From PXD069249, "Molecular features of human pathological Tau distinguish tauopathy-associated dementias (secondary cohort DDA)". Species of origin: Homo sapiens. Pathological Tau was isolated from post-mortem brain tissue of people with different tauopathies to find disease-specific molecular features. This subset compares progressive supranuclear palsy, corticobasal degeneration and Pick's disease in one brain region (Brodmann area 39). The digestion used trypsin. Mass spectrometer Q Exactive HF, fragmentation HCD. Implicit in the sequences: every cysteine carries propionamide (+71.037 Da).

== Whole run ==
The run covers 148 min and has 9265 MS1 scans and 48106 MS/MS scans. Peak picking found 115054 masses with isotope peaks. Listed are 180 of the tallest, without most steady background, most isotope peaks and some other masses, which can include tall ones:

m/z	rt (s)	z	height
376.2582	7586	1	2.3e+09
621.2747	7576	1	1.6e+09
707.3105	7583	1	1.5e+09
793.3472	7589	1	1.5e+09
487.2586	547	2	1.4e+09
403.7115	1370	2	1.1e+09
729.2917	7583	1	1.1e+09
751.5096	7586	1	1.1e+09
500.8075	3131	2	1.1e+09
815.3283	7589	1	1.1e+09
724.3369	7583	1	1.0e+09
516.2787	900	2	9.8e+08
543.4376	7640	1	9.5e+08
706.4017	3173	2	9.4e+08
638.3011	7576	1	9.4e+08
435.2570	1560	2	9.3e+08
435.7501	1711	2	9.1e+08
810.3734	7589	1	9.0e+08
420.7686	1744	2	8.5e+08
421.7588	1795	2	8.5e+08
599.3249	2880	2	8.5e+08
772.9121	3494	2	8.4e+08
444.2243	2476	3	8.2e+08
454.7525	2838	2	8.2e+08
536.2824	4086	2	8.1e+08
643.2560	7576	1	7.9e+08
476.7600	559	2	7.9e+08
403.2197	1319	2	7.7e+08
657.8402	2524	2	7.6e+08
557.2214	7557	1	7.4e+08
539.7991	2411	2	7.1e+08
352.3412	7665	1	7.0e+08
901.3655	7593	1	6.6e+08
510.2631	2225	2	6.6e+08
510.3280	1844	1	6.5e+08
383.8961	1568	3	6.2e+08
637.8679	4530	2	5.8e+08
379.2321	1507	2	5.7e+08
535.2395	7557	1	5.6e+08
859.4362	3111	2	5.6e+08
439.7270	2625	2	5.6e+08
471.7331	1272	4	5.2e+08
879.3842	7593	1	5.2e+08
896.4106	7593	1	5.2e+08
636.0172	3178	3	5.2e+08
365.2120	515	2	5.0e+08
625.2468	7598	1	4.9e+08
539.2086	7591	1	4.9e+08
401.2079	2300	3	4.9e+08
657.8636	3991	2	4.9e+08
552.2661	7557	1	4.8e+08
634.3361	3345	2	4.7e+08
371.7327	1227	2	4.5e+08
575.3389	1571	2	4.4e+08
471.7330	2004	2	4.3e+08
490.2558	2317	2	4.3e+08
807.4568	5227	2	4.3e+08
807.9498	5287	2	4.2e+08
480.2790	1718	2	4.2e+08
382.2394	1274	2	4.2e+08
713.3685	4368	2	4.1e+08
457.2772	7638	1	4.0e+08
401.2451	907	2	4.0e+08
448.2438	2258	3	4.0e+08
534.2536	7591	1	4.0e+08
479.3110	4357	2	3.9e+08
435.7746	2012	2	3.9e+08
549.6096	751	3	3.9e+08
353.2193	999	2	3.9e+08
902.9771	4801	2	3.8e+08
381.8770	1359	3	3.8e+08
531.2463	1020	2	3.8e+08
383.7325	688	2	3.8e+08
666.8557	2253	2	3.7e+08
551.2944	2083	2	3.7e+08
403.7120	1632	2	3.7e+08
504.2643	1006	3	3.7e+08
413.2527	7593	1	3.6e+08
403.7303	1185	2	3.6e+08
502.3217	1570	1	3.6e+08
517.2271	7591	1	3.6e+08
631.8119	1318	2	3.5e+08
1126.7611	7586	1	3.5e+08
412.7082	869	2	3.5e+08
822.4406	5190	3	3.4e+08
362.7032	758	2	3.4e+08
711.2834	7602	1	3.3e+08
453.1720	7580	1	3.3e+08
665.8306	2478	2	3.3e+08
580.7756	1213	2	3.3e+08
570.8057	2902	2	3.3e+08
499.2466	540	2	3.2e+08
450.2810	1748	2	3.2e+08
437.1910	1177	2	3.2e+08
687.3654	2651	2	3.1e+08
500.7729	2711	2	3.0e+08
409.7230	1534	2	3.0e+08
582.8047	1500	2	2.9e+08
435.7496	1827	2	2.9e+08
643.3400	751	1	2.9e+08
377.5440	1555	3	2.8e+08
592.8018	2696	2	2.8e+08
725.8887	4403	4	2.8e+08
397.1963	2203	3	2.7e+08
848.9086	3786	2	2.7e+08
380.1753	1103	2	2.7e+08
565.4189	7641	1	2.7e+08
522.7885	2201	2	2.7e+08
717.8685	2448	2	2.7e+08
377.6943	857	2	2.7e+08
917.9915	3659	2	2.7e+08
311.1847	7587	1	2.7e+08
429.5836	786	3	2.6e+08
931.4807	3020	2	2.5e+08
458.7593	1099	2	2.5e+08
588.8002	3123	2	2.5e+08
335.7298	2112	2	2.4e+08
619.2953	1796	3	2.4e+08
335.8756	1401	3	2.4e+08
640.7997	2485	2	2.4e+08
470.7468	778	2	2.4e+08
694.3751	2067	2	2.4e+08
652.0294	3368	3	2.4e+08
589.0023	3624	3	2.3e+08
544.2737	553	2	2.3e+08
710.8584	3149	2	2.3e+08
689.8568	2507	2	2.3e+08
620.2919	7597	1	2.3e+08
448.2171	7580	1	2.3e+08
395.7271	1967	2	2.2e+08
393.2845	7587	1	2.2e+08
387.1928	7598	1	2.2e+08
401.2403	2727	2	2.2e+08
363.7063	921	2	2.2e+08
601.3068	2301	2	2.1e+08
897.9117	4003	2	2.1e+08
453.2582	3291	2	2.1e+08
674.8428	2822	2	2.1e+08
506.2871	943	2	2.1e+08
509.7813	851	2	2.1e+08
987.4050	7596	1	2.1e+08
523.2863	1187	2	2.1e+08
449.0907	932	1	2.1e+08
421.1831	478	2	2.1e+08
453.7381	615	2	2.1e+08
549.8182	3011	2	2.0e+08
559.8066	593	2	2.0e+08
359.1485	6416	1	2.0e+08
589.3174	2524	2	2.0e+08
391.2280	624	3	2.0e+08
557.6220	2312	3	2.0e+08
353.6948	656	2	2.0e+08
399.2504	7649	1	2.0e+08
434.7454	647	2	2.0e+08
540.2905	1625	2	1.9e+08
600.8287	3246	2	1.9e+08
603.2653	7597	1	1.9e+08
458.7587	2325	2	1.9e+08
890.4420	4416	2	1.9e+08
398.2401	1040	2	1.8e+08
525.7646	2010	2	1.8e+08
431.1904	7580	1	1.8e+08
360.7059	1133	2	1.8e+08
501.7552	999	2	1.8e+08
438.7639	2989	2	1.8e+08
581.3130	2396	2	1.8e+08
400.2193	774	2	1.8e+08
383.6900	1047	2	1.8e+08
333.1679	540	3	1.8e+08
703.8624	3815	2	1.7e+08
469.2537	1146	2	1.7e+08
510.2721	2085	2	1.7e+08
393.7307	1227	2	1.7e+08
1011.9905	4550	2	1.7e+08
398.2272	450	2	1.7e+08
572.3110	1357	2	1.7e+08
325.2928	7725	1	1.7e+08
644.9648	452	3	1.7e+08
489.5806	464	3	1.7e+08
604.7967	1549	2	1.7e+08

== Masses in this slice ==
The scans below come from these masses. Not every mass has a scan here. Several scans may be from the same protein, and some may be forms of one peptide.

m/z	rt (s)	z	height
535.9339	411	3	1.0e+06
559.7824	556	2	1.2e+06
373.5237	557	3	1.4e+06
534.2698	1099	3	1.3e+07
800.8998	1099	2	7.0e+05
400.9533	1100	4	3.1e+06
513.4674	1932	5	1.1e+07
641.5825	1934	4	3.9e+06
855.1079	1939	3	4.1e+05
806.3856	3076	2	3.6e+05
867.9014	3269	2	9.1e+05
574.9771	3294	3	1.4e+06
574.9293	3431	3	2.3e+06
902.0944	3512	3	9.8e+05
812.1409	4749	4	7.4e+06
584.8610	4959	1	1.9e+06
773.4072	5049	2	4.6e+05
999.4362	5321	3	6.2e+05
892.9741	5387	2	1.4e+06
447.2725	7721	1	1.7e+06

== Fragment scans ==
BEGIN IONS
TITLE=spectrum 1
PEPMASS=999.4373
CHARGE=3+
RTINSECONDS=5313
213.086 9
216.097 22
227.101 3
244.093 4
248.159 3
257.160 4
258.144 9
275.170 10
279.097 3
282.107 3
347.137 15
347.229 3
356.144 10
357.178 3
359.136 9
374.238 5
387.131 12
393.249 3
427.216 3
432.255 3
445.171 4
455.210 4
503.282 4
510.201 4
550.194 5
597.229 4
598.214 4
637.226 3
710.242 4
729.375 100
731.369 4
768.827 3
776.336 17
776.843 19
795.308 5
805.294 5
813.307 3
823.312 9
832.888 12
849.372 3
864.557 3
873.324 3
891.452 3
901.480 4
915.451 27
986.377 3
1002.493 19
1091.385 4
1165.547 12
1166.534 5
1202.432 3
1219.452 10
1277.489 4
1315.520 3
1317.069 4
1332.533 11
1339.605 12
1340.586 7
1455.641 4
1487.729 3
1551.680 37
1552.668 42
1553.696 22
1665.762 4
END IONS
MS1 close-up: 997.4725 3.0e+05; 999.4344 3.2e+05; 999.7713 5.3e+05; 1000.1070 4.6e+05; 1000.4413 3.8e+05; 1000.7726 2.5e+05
Peak annotations: y2 +QK at 275.170; y3 +V at 374.238; y4 +E at 503.282; y6 +PE at 729.375; y7 +W at 915.451; y8 +S at 1002.493; y9 +Y at 1165.547; y10 +C at 1339.605; y12 +PD at 1551.680; y12^2 at 776.336; y13^2 +L at 832.888; b2 +SQ at 216.097; b3 +M at 347.137; b4 +Y at 510.201; b5 +S at 597.229; b7 +TD at 813.307; b9 +YD at 1091.385; b10 +Q at 1219.452; b11 +I at 1332.533; y2-H2O at 257.160; y2-NH3 at 258.144; y21-NH3^2 at 1317.069; b7-H2O at 795.308; b10-NH3 at 1202.432; b11-NH3 at 1315.520; int(PD) at 213.086; int(PE) at 227.101; int(DQ) at 244.093; int(DY) at 279.097; int(PEE) at 356.144; int(DQI) at 357.178; int(PDC) at 387.131; int(PEEV) at 455.210; int(PDCY) at 550.194; int(PDCYS) at 637.226; y12^2 M+1 at 776.843
Sequence: SQMYSTDYDQILPDCYSWPEEVQK (almost certain, 99%)

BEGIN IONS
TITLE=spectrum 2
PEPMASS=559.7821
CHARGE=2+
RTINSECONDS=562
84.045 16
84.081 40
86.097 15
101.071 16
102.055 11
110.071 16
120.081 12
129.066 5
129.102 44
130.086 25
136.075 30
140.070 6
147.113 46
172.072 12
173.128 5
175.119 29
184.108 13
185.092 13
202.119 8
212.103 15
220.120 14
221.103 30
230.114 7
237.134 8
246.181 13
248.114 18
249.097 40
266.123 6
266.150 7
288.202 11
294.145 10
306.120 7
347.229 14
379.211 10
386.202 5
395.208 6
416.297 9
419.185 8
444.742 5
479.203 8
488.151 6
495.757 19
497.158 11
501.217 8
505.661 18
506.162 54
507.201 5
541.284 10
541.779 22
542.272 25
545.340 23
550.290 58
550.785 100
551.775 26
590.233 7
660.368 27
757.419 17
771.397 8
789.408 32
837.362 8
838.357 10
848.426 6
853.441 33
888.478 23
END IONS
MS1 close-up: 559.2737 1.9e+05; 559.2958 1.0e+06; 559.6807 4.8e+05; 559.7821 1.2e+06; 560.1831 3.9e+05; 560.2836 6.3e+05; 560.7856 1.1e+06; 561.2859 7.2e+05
Peak annotations: y1 +K at 147.113; y2 +V at 246.181; y3 +T at 347.229; y8 at 853.441; y9^2 +H at 495.757; b2 +QH at 266.123; y1-H2O at 129.102; y1-NH3 at 130.086; b2-H2O at 248.114; b2-NH3 at 249.097; b3-NH3 at 306.120; a1 at 101.071; imm Q-NH3 at 84.045; imm K-NH3 at 84.081; imm H at 110.071; imm F at 120.081
Sequence: QHGSNTFTVK (almost certain, 99%)
Likely interfering peptide: QTVEDEKLR, charge 2, m/z 559.30; its peaks: y1 at 175.119; b2 at 230.114; y2 at 288.202; y3 at 416.297; y4 at 545.340; y5 at 660.368; y6 at 789.408; y7 at 888.478

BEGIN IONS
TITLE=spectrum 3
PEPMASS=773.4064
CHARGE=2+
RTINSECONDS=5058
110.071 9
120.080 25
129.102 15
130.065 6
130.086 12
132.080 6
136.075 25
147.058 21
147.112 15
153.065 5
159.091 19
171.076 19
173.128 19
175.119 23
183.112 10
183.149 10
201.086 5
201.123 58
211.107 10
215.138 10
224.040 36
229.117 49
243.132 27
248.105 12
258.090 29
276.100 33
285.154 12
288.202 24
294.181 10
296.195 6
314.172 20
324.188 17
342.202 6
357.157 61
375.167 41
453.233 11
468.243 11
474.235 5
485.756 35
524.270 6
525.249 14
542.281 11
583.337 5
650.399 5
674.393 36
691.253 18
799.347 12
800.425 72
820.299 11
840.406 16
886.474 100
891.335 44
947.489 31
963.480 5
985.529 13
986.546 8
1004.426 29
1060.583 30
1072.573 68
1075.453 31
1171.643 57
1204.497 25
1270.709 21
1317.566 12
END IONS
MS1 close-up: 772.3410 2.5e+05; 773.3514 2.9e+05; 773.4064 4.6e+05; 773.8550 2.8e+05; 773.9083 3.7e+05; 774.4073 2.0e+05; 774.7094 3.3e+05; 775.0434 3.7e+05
Peak annotations: y1 +R at 175.119; y5 at 674.393; y7 +PD at 886.474; y9 +SV at 1072.573; y10 +V at 1171.643; y11 +V at 1270.709; b2 +CT at 276.100; b3 +V at 375.167; b4 +V at 474.235; b2-H2O at 258.090; b3-H2O at 357.157; a1 at 147.058; a2 at 248.105; imm W at 159.091
Sequence: CTVVSVPDSLLWR (almost certain, 98%)

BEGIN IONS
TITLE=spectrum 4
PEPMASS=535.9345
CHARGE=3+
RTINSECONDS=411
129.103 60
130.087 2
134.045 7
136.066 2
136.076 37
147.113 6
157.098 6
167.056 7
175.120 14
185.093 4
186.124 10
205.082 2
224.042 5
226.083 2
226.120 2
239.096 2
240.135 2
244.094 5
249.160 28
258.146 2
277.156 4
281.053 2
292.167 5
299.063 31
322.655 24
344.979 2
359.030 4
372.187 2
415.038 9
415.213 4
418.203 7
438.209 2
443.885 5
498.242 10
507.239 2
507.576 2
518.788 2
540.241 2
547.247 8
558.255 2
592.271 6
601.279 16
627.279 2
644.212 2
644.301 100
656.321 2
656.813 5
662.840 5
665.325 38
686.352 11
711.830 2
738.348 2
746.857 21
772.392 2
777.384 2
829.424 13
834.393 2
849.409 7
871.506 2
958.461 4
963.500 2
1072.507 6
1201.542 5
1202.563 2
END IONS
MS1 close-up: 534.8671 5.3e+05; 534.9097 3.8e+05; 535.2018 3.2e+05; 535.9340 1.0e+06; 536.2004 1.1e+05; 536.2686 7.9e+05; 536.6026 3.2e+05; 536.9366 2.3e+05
Peak annotations: y1 +R at 175.120; y3 +NE at 418.203; y4 +E at 547.247; y5 +P at 644.301; y5^2 at 322.655; y6 +K at 772.392; y7 +G at 829.424; y7^2 at 415.213; y8 +E at 958.461; y9 +N at 1072.507; y10 +E at 1201.542; y10^2 at 601.279; y11^2 +K at 665.325; y11^3 at 443.885; y12^2 +Y at 746.857; y12^3 at 498.242; b2 +LY at 277.156; b6 at 777.384; b7 +G at 834.393; y5-NH3 at 627.279; y10-H2O^2 at 592.271; y11-H2O^2 at 656.321; y11-NH3^2 at 656.813; y12-NH3^2 at 738.348; a2 at 249.160; int(GK) at 186.124; int(EN-H2O) at 226.083; int(KE-H2O) at 240.135; int(EN) at 244.094; int(KE) at 258.146; int(YK) at 292.167; int(KEN) at 372.187; imm Y at 136.076
Sequence: LYKENEGKPENER (almost certain, 99%)

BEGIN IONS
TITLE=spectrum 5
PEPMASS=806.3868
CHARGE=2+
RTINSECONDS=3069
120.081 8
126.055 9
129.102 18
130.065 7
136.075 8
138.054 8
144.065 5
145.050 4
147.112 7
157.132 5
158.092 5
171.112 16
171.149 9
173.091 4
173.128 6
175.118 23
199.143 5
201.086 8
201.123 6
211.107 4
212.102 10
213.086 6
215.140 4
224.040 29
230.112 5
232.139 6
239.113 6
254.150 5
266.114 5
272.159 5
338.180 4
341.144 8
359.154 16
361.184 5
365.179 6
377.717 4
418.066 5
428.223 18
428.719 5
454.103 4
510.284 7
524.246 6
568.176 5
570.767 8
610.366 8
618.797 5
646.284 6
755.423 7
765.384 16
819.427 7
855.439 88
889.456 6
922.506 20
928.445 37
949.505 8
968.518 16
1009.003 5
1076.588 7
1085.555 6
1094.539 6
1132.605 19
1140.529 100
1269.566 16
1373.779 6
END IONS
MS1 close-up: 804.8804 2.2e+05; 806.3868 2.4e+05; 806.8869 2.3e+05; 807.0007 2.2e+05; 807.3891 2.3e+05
Peak annotations: y1 +R at 175.118; y2 +G at 232.139; y3 +E at 361.184; y4 +Y at 524.246; y7 +GAL at 765.384; y8 +Y at 928.445; y10 +PD at 1140.529; y10^2 at 570.767; y11 +E at 1269.566; b2 +IG at 171.112; b3 +T at 272.159; y1-NH3 at 158.092; b3-H2O at 254.150; int(GTA-H2O) at 212.102; int(GTA) at 230.112; int(GTAE) at 359.154; imm Y at 136.075
Sequence: IGTAEPDYGALYEGR (almost certain, 99%)

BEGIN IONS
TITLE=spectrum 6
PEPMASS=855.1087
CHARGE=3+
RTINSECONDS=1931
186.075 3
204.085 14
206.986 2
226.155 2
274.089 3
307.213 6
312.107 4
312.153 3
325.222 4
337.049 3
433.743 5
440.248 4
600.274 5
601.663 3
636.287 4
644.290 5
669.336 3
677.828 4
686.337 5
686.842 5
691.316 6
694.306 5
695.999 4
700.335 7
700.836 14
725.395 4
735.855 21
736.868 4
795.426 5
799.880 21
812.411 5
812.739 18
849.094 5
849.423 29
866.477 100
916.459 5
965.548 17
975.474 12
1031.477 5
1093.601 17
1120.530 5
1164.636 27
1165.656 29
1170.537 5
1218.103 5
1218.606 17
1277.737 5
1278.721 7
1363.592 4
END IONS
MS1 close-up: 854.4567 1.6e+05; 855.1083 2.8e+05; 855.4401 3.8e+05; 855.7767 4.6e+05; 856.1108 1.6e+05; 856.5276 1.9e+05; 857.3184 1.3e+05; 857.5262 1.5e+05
Peak annotations: y8 at 866.477; y8^2 at 433.743; y9 +V at 965.548; y10 +Q at 1093.601; y11 +A at 1164.636; y12 +L at 1277.737; y21^2 at 1218.103; y21^3 at 812.411; b2 +KP at 226.155; b3 +V at 325.222; b4 +D at 440.248; b8 at 975.474; b11^2 +CHL at 700.335; b12^2 +A at 735.855; b13^2 +Q at 799.880; b14^2 +V at 849.423; b3-H2O at 307.213; precursor-H2O^3 at 849.094; int(PVD) at 312.153
Sequence: KPVDEYKDCHLAQVPSHTVVAR (highly likely, 90%)

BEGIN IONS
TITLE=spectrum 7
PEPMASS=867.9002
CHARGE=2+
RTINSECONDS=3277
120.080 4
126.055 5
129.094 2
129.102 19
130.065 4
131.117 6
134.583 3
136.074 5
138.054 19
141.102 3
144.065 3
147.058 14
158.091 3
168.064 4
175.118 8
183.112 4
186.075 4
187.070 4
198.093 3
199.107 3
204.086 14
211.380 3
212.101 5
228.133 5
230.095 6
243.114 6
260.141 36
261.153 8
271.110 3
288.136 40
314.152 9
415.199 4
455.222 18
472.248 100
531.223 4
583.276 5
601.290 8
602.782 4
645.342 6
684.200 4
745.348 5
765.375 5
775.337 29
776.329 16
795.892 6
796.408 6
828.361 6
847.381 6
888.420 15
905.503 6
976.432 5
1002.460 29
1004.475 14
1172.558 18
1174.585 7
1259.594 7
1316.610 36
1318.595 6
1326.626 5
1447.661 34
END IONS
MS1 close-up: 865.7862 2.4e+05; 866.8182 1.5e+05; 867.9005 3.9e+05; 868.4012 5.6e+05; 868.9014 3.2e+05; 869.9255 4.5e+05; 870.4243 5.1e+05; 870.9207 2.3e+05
Peak annotations: y2 +NK at 261.153; y4 +PN at 472.248; y5 +E at 601.290; y6 +C at 775.337; y7 +L at 888.420; y8 +N at 1002.460; y10 +GL at 1172.558; y11 +S at 1259.594; y12 +G at 1316.610; y13 +M at 1447.661; b2 +LC at 288.136; b8 at 847.381; y1-H2O at 129.102; y4-NH3 at 455.222; y5-H2O at 583.276; a2 at 260.141; int(PN) at 212.101; int(LN) at 228.133; int(NLCE) at 531.223
Sequence: LCMGSGLNLCEPNNK (almost certain, 99%)

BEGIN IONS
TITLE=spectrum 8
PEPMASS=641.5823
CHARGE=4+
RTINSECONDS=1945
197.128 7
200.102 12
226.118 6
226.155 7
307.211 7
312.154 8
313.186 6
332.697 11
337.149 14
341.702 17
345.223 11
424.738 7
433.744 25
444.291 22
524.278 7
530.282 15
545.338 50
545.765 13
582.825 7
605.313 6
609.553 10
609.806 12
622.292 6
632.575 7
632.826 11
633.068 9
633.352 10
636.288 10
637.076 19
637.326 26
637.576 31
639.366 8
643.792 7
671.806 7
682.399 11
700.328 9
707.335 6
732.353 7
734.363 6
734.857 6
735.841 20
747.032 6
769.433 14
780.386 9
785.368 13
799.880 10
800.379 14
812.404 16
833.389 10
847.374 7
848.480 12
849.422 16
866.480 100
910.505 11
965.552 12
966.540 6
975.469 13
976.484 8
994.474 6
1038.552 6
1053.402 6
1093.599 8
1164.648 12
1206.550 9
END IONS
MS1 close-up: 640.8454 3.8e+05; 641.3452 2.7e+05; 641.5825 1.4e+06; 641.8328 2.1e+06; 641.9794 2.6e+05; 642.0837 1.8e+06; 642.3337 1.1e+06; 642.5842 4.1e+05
Same neutral mass as scan 6, in a different charge state and at about the same time. Recurring here: that scan's b13^2, b14^2, y8, y8^2, y9, y10, y11 and y21^3.
Peak annotations: y3 +VAR at 345.223; y4 +V at 444.291; y5 +T at 545.338; y6 +H at 682.399; y6^2 at 341.702; y7 +S at 769.433; y8 +P at 866.480; y8^2 at 433.744; y9 +V at 965.552; y10 +Q at 1093.599; y11 +A at 1164.648; y11^2 at 582.825; y12^2 +L at 639.366; y14^3 +CH at 530.282; y19^3 at 747.032; y21^3 +PV at 812.404; y21^4 at 609.553; b2 +KP at 226.155; b6 at 732.353; b8 +KD at 975.469; b10^2 +CH at 643.792; b11^2 +L at 700.328; b13^2 +AQ at 799.880; b14^2 +V at 849.422; b18^3 at 707.335; y6-H2O^2 at 332.697; y8-H2O at 848.480; y8-H2O^2 at 424.738; b3-H2O at 307.211; precursor-H2O^4 at 637.076; precursor-NH3^4 at 637.326; int(PV) at 197.128; int(AQ) at 200.102; int(PVD) at 312.154; int(LAQ) at 313.186; y21^4 M+1 at 609.806; precursor-NH3^4 M+1 at 637.576; b13^2 M+1 at 800.379
Sequence: KPVDEYKDCHLAQVPSHTVVAR (almost certain, 99%)

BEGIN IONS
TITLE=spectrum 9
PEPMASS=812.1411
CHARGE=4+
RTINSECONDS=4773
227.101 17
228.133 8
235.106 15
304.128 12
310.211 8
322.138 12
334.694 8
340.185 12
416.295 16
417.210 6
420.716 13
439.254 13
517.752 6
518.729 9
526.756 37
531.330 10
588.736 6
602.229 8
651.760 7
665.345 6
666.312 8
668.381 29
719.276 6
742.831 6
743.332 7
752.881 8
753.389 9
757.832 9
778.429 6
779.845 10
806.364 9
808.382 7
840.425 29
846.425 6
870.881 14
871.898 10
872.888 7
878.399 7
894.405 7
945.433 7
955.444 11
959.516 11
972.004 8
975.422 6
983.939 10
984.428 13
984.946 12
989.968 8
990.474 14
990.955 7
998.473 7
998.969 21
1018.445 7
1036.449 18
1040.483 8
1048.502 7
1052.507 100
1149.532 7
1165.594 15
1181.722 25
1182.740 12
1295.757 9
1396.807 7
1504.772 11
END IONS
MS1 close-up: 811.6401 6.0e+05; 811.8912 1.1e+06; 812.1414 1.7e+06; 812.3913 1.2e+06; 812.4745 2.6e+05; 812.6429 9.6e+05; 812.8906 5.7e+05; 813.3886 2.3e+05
Peak annotations: nothing assigned
Sequence: no peptide assigned

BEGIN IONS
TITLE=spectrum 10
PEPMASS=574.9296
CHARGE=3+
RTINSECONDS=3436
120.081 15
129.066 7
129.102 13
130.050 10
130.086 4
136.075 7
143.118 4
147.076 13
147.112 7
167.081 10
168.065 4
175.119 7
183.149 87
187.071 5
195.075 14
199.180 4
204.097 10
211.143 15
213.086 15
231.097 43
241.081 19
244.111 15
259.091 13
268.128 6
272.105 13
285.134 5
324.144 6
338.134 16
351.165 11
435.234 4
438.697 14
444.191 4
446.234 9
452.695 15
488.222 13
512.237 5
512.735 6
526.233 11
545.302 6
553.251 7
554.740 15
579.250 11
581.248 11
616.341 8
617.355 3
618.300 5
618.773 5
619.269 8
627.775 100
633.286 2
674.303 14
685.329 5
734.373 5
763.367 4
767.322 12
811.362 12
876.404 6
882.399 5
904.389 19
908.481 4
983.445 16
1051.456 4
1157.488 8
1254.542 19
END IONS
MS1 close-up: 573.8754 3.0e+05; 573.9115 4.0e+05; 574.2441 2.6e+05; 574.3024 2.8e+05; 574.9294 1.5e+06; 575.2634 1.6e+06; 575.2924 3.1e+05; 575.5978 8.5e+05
Peak annotations: y1 +Q at 147.076; y2 +G at 204.097; y3 +F at 351.165; y4 +H at 488.222; y5 +W at 674.303; y6 +H at 811.362; y7 +A at 882.399; y8 +T at 983.445; y9 +C at 1157.488; y9^2 at 579.250; y10 +P at 1254.542; y10^2 at 627.775; b2 +EE at 259.091; y1-H2O at 129.066; y1-NH3 at 130.050; y2-NH3 at 187.071; y10-H2O^2 at 618.773; y10-NH3^2 at 619.269; b2-H2O at 241.081; b3-H2O at 338.134; a2 at 231.097; int(PI-CO) at 183.149; int(PI) at 211.143; int(PC-CO) at 244.111; int(PC) at 272.105; int(HF) at 285.134; int(HW) at 324.144; int(PCTA) at 444.191; int(PCTAH) at 581.248; int(PCTAHW) at 767.322; imm F at 120.081
Sequence: EEPIPCTAHWHFGQ (almost certain, 99%)

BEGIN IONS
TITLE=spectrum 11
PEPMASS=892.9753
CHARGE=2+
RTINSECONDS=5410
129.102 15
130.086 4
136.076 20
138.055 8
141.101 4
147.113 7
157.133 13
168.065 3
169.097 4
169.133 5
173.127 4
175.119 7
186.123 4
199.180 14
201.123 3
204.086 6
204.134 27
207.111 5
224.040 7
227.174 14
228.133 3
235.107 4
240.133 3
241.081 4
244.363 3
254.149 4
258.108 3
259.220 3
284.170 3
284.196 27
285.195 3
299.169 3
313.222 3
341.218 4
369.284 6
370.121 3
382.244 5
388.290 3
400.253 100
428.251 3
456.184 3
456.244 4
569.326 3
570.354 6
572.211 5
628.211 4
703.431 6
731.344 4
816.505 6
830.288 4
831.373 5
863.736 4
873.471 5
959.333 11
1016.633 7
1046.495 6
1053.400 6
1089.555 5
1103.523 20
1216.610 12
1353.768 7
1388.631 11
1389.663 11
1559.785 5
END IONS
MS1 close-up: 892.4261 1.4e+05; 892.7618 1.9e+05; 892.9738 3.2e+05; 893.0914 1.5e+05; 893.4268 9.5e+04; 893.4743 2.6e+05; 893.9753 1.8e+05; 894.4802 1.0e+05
Peak annotations: y1 +K at 147.113; y2 +G at 204.134; y4 +PV at 400.253; y6 +GI at 570.354; y10 at 1046.495; y11 +G at 1103.523; y12 +L at 1216.610; b2 +IL at 227.174; b3 +G at 284.196; b6 +LGD at 569.326; y1-H2O at 129.102; y1-NH3 at 130.086; y2-H2O at 186.123; y4-H2O at 382.244; a2 at 199.180; int(GLG) at 228.133; int(PVG) at 254.149; int(LGLG) at 341.218
Sequence: ILGLGDLGCNGMGIPVGK (almost certain, 99%)

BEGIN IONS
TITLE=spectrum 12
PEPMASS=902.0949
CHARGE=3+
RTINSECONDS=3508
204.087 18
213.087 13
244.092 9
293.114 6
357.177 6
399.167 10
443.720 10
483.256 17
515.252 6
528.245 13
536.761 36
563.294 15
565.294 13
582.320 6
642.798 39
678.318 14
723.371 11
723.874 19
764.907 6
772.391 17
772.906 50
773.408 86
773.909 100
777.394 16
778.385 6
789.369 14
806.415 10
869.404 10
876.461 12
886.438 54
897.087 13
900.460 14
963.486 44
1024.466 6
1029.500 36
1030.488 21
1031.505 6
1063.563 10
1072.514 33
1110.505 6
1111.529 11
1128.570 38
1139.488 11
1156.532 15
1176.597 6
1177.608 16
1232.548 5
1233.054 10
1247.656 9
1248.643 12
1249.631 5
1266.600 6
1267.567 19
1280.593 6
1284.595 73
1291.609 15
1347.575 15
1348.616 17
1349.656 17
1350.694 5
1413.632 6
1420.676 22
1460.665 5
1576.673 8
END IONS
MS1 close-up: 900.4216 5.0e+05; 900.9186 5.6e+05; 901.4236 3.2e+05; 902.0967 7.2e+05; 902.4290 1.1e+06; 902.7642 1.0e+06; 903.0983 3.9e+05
Peak annotations: y8 at 886.438; y8^2 at 443.720; y9 +W at 1072.514; y9^2 at 536.761; y11 +PD at 1284.595; y11^2 at 642.798; y12 +E at 1413.632; y18^2 at 1110.505; b6 at 772.391; b7 +Q at 900.460; b8 +E at 1029.500; b8^2 at 515.252; b9 +V at 1128.570; b11 +YE at 1420.676; y8-NH3 at 869.404; y9-NH3^2 at 528.245; y11-H2O at 1266.600; y11-NH3 at 1267.567; b9-NH3 at 1111.529; int(LNE) at 357.177; int(PDW) at 399.167
Sequence: KLNECLQEVYEPDWPGRDEANK (highly likely, 90%)

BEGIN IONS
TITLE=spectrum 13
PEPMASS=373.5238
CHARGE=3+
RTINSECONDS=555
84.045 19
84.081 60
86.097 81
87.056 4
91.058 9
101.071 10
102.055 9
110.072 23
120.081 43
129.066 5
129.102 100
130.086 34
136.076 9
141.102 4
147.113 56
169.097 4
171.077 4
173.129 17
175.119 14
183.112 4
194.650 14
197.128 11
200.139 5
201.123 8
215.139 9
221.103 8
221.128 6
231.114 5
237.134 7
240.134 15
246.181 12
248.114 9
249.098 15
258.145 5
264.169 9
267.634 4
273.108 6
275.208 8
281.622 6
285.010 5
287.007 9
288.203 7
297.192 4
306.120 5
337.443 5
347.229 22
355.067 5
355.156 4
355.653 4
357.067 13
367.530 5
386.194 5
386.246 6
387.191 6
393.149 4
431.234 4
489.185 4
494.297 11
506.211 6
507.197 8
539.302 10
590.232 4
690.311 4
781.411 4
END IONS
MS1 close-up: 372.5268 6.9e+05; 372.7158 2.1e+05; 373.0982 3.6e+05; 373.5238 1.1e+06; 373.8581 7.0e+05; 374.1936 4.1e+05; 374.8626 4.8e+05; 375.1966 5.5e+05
Same neutral mass as scan 2, in a different charge state and at about the same time. Recurring here: that scan's y1, y2 and y3.
Peak annotations: y1 +K at 147.113; y2 +V at 246.181; y3 +T at 347.229; y4 +F at 494.297; y1-H2O at 129.102; y1-NH3 at 130.086; b2-H2O at 248.114; b2-NH3 at 249.098; b3-NH3 at 306.120; b4-NH3 at 393.149; b5-H2O at 506.211; b5-NH3 at 507.197; a1 at 101.071; imm Q-NH3 at 84.045; imm K-NH3 at 84.081; imm N at 87.056; imm H at 110.072; imm F at 120.081
Sequence: QHGSNTFTVK (highly likely, 90%)

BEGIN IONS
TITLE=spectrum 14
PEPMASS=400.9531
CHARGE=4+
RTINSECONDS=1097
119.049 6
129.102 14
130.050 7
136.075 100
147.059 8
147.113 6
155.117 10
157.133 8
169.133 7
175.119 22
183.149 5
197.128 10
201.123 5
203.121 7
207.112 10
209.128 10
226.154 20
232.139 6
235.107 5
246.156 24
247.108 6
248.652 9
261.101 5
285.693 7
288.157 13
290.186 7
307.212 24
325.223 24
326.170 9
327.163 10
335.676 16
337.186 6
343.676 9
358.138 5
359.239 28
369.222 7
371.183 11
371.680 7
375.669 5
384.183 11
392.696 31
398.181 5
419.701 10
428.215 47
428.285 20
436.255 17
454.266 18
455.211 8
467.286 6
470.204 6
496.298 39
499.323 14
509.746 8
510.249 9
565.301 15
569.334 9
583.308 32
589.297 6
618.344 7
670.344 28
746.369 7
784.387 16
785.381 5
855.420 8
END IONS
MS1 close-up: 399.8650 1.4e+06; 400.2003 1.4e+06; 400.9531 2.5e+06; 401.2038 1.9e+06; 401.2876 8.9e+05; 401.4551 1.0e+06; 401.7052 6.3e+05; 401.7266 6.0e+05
Peak annotations: y1 +R at 175.119; y2 +A at 246.156; y3 +L at 359.239; y4 +H at 496.298; y4^2 at 248.652; y5 +C at 670.344; y5^2 at 335.676; y6 +N at 784.387; y6^2 at 392.696; y7 +A at 855.420; y7^2 at 428.215; y8^2 +Y at 509.746; b2 +KP at 226.154; b3 +V at 325.223; b4 +E at 454.266; b5 +E at 583.308; b6 +Y at 746.369; y5-NH3^2 at 327.163; y6-NH3^2 at 384.183; y7-NH3^2 at 419.701; b2-NH3 at 209.128; b3-H2O at 307.212; b4-H2O at 436.255; b5-H2O at 565.301; int(PV-CO) at 169.133; int(PV) at 197.128; int(YA-CO) at 207.112; int(YA) at 235.107; int(PVE) at 326.170; int(PVEE) at 455.211; imm Y at 136.075; y8^2 M+1 at 510.249
Sequence: KPVEEYANCHLAR (almost certain, 99%)

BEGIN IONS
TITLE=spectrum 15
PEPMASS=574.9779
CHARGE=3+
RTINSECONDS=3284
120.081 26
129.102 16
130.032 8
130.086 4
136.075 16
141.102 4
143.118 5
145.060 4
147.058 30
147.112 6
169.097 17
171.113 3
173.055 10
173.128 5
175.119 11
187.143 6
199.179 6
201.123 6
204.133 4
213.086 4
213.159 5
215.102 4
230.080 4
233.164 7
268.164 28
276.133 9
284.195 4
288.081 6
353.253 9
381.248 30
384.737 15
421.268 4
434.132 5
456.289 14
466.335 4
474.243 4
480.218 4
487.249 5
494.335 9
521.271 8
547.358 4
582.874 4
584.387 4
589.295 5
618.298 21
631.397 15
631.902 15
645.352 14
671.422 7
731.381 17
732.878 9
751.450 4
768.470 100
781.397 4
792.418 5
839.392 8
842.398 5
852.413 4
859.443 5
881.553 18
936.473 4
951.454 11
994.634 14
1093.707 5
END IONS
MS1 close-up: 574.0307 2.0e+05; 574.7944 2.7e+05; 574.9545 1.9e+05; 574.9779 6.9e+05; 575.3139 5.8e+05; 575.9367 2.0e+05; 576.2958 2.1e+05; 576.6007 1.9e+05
Peak annotations: y1 +R at 175.119; y4 +PLA at 456.289; y5 +K at 584.387; y6 +S at 671.422; y7 +P at 768.470; y7^2 at 384.737; y8 +I at 881.553; y9 +L at 994.634; y10 +V at 1093.707; y10^2 at 547.358; y11^2 +A at 582.874; y12^2 +P at 631.397; b2 +DG at 173.055; b3 +D at 288.081; y7-NH3 at 751.450; a2 at 145.060; int(PAV) at 268.164; int(AVL) at 284.195; int(PAVL) at 381.248; int(PAVLI) at 494.335; y12^2 M+1 at 631.902
Sequence: DGDCPAVLIPSKPLAR (almost certain, 99%)

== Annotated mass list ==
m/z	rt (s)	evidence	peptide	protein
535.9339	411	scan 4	LYKENEGKPENER	TCEAL5
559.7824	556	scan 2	QHGSNTFTVK	BIN1
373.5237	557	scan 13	QHGSNTFTVK	BIN1
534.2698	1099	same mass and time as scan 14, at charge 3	KPVEEYANCHLAR	TF
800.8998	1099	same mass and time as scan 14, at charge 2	KPVEEYANCHLAR	TF
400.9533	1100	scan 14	KPVEEYANCHLAR	TF
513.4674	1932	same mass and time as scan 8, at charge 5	KPVDEYKDCHLAQVPSHTVVAR	TF
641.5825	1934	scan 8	KPVDEYKDCHLAQVPSHTVVAR	TF
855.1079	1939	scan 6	KPVDEYKDCHLAQVPSHTVVAR	TF
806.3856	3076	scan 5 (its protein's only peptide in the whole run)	IGTAEPDYGALYEGR	PLCG1 (rests on one peptide)
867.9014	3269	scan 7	LCMGSGLNLCEPNNK	TF
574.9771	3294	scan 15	DGDCPAVLIPSKPLAR	SLC44A2
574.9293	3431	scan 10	EEPIPCTAHWHFGQ	NQO2
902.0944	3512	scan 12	KLNECLQEVYEPDWPGRDEANK	BIN1
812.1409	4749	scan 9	unknown	-
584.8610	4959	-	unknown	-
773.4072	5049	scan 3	CTVVSVPDSLLWR	KCTD12
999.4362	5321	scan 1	SQMYSTDYDQILPDCYSWPEEVQK	ME1
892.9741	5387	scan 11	ILGLGDLGCNGMGIPVGK	ME1
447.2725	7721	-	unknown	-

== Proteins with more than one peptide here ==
- Scans 1 and 11: 2 peptides of NADP-dependent malic enzyme (ME1, P48163). These scans cover residues 156-173 and 542-565 of its 572 residues.
- Scans 2, 12 and 13: 2 peptides of Myc box-dependent-interacting protein 1 (BIN1, O00499). These scans cover residues 81-102 and 273-282 of its 593 residues.
- Scans 6, 7, 8 and 14: 3 peptides of Serotransferrin (TF, P02787). These scans cover residues 252-273, 516-530 and 588-600 of its 698 residues.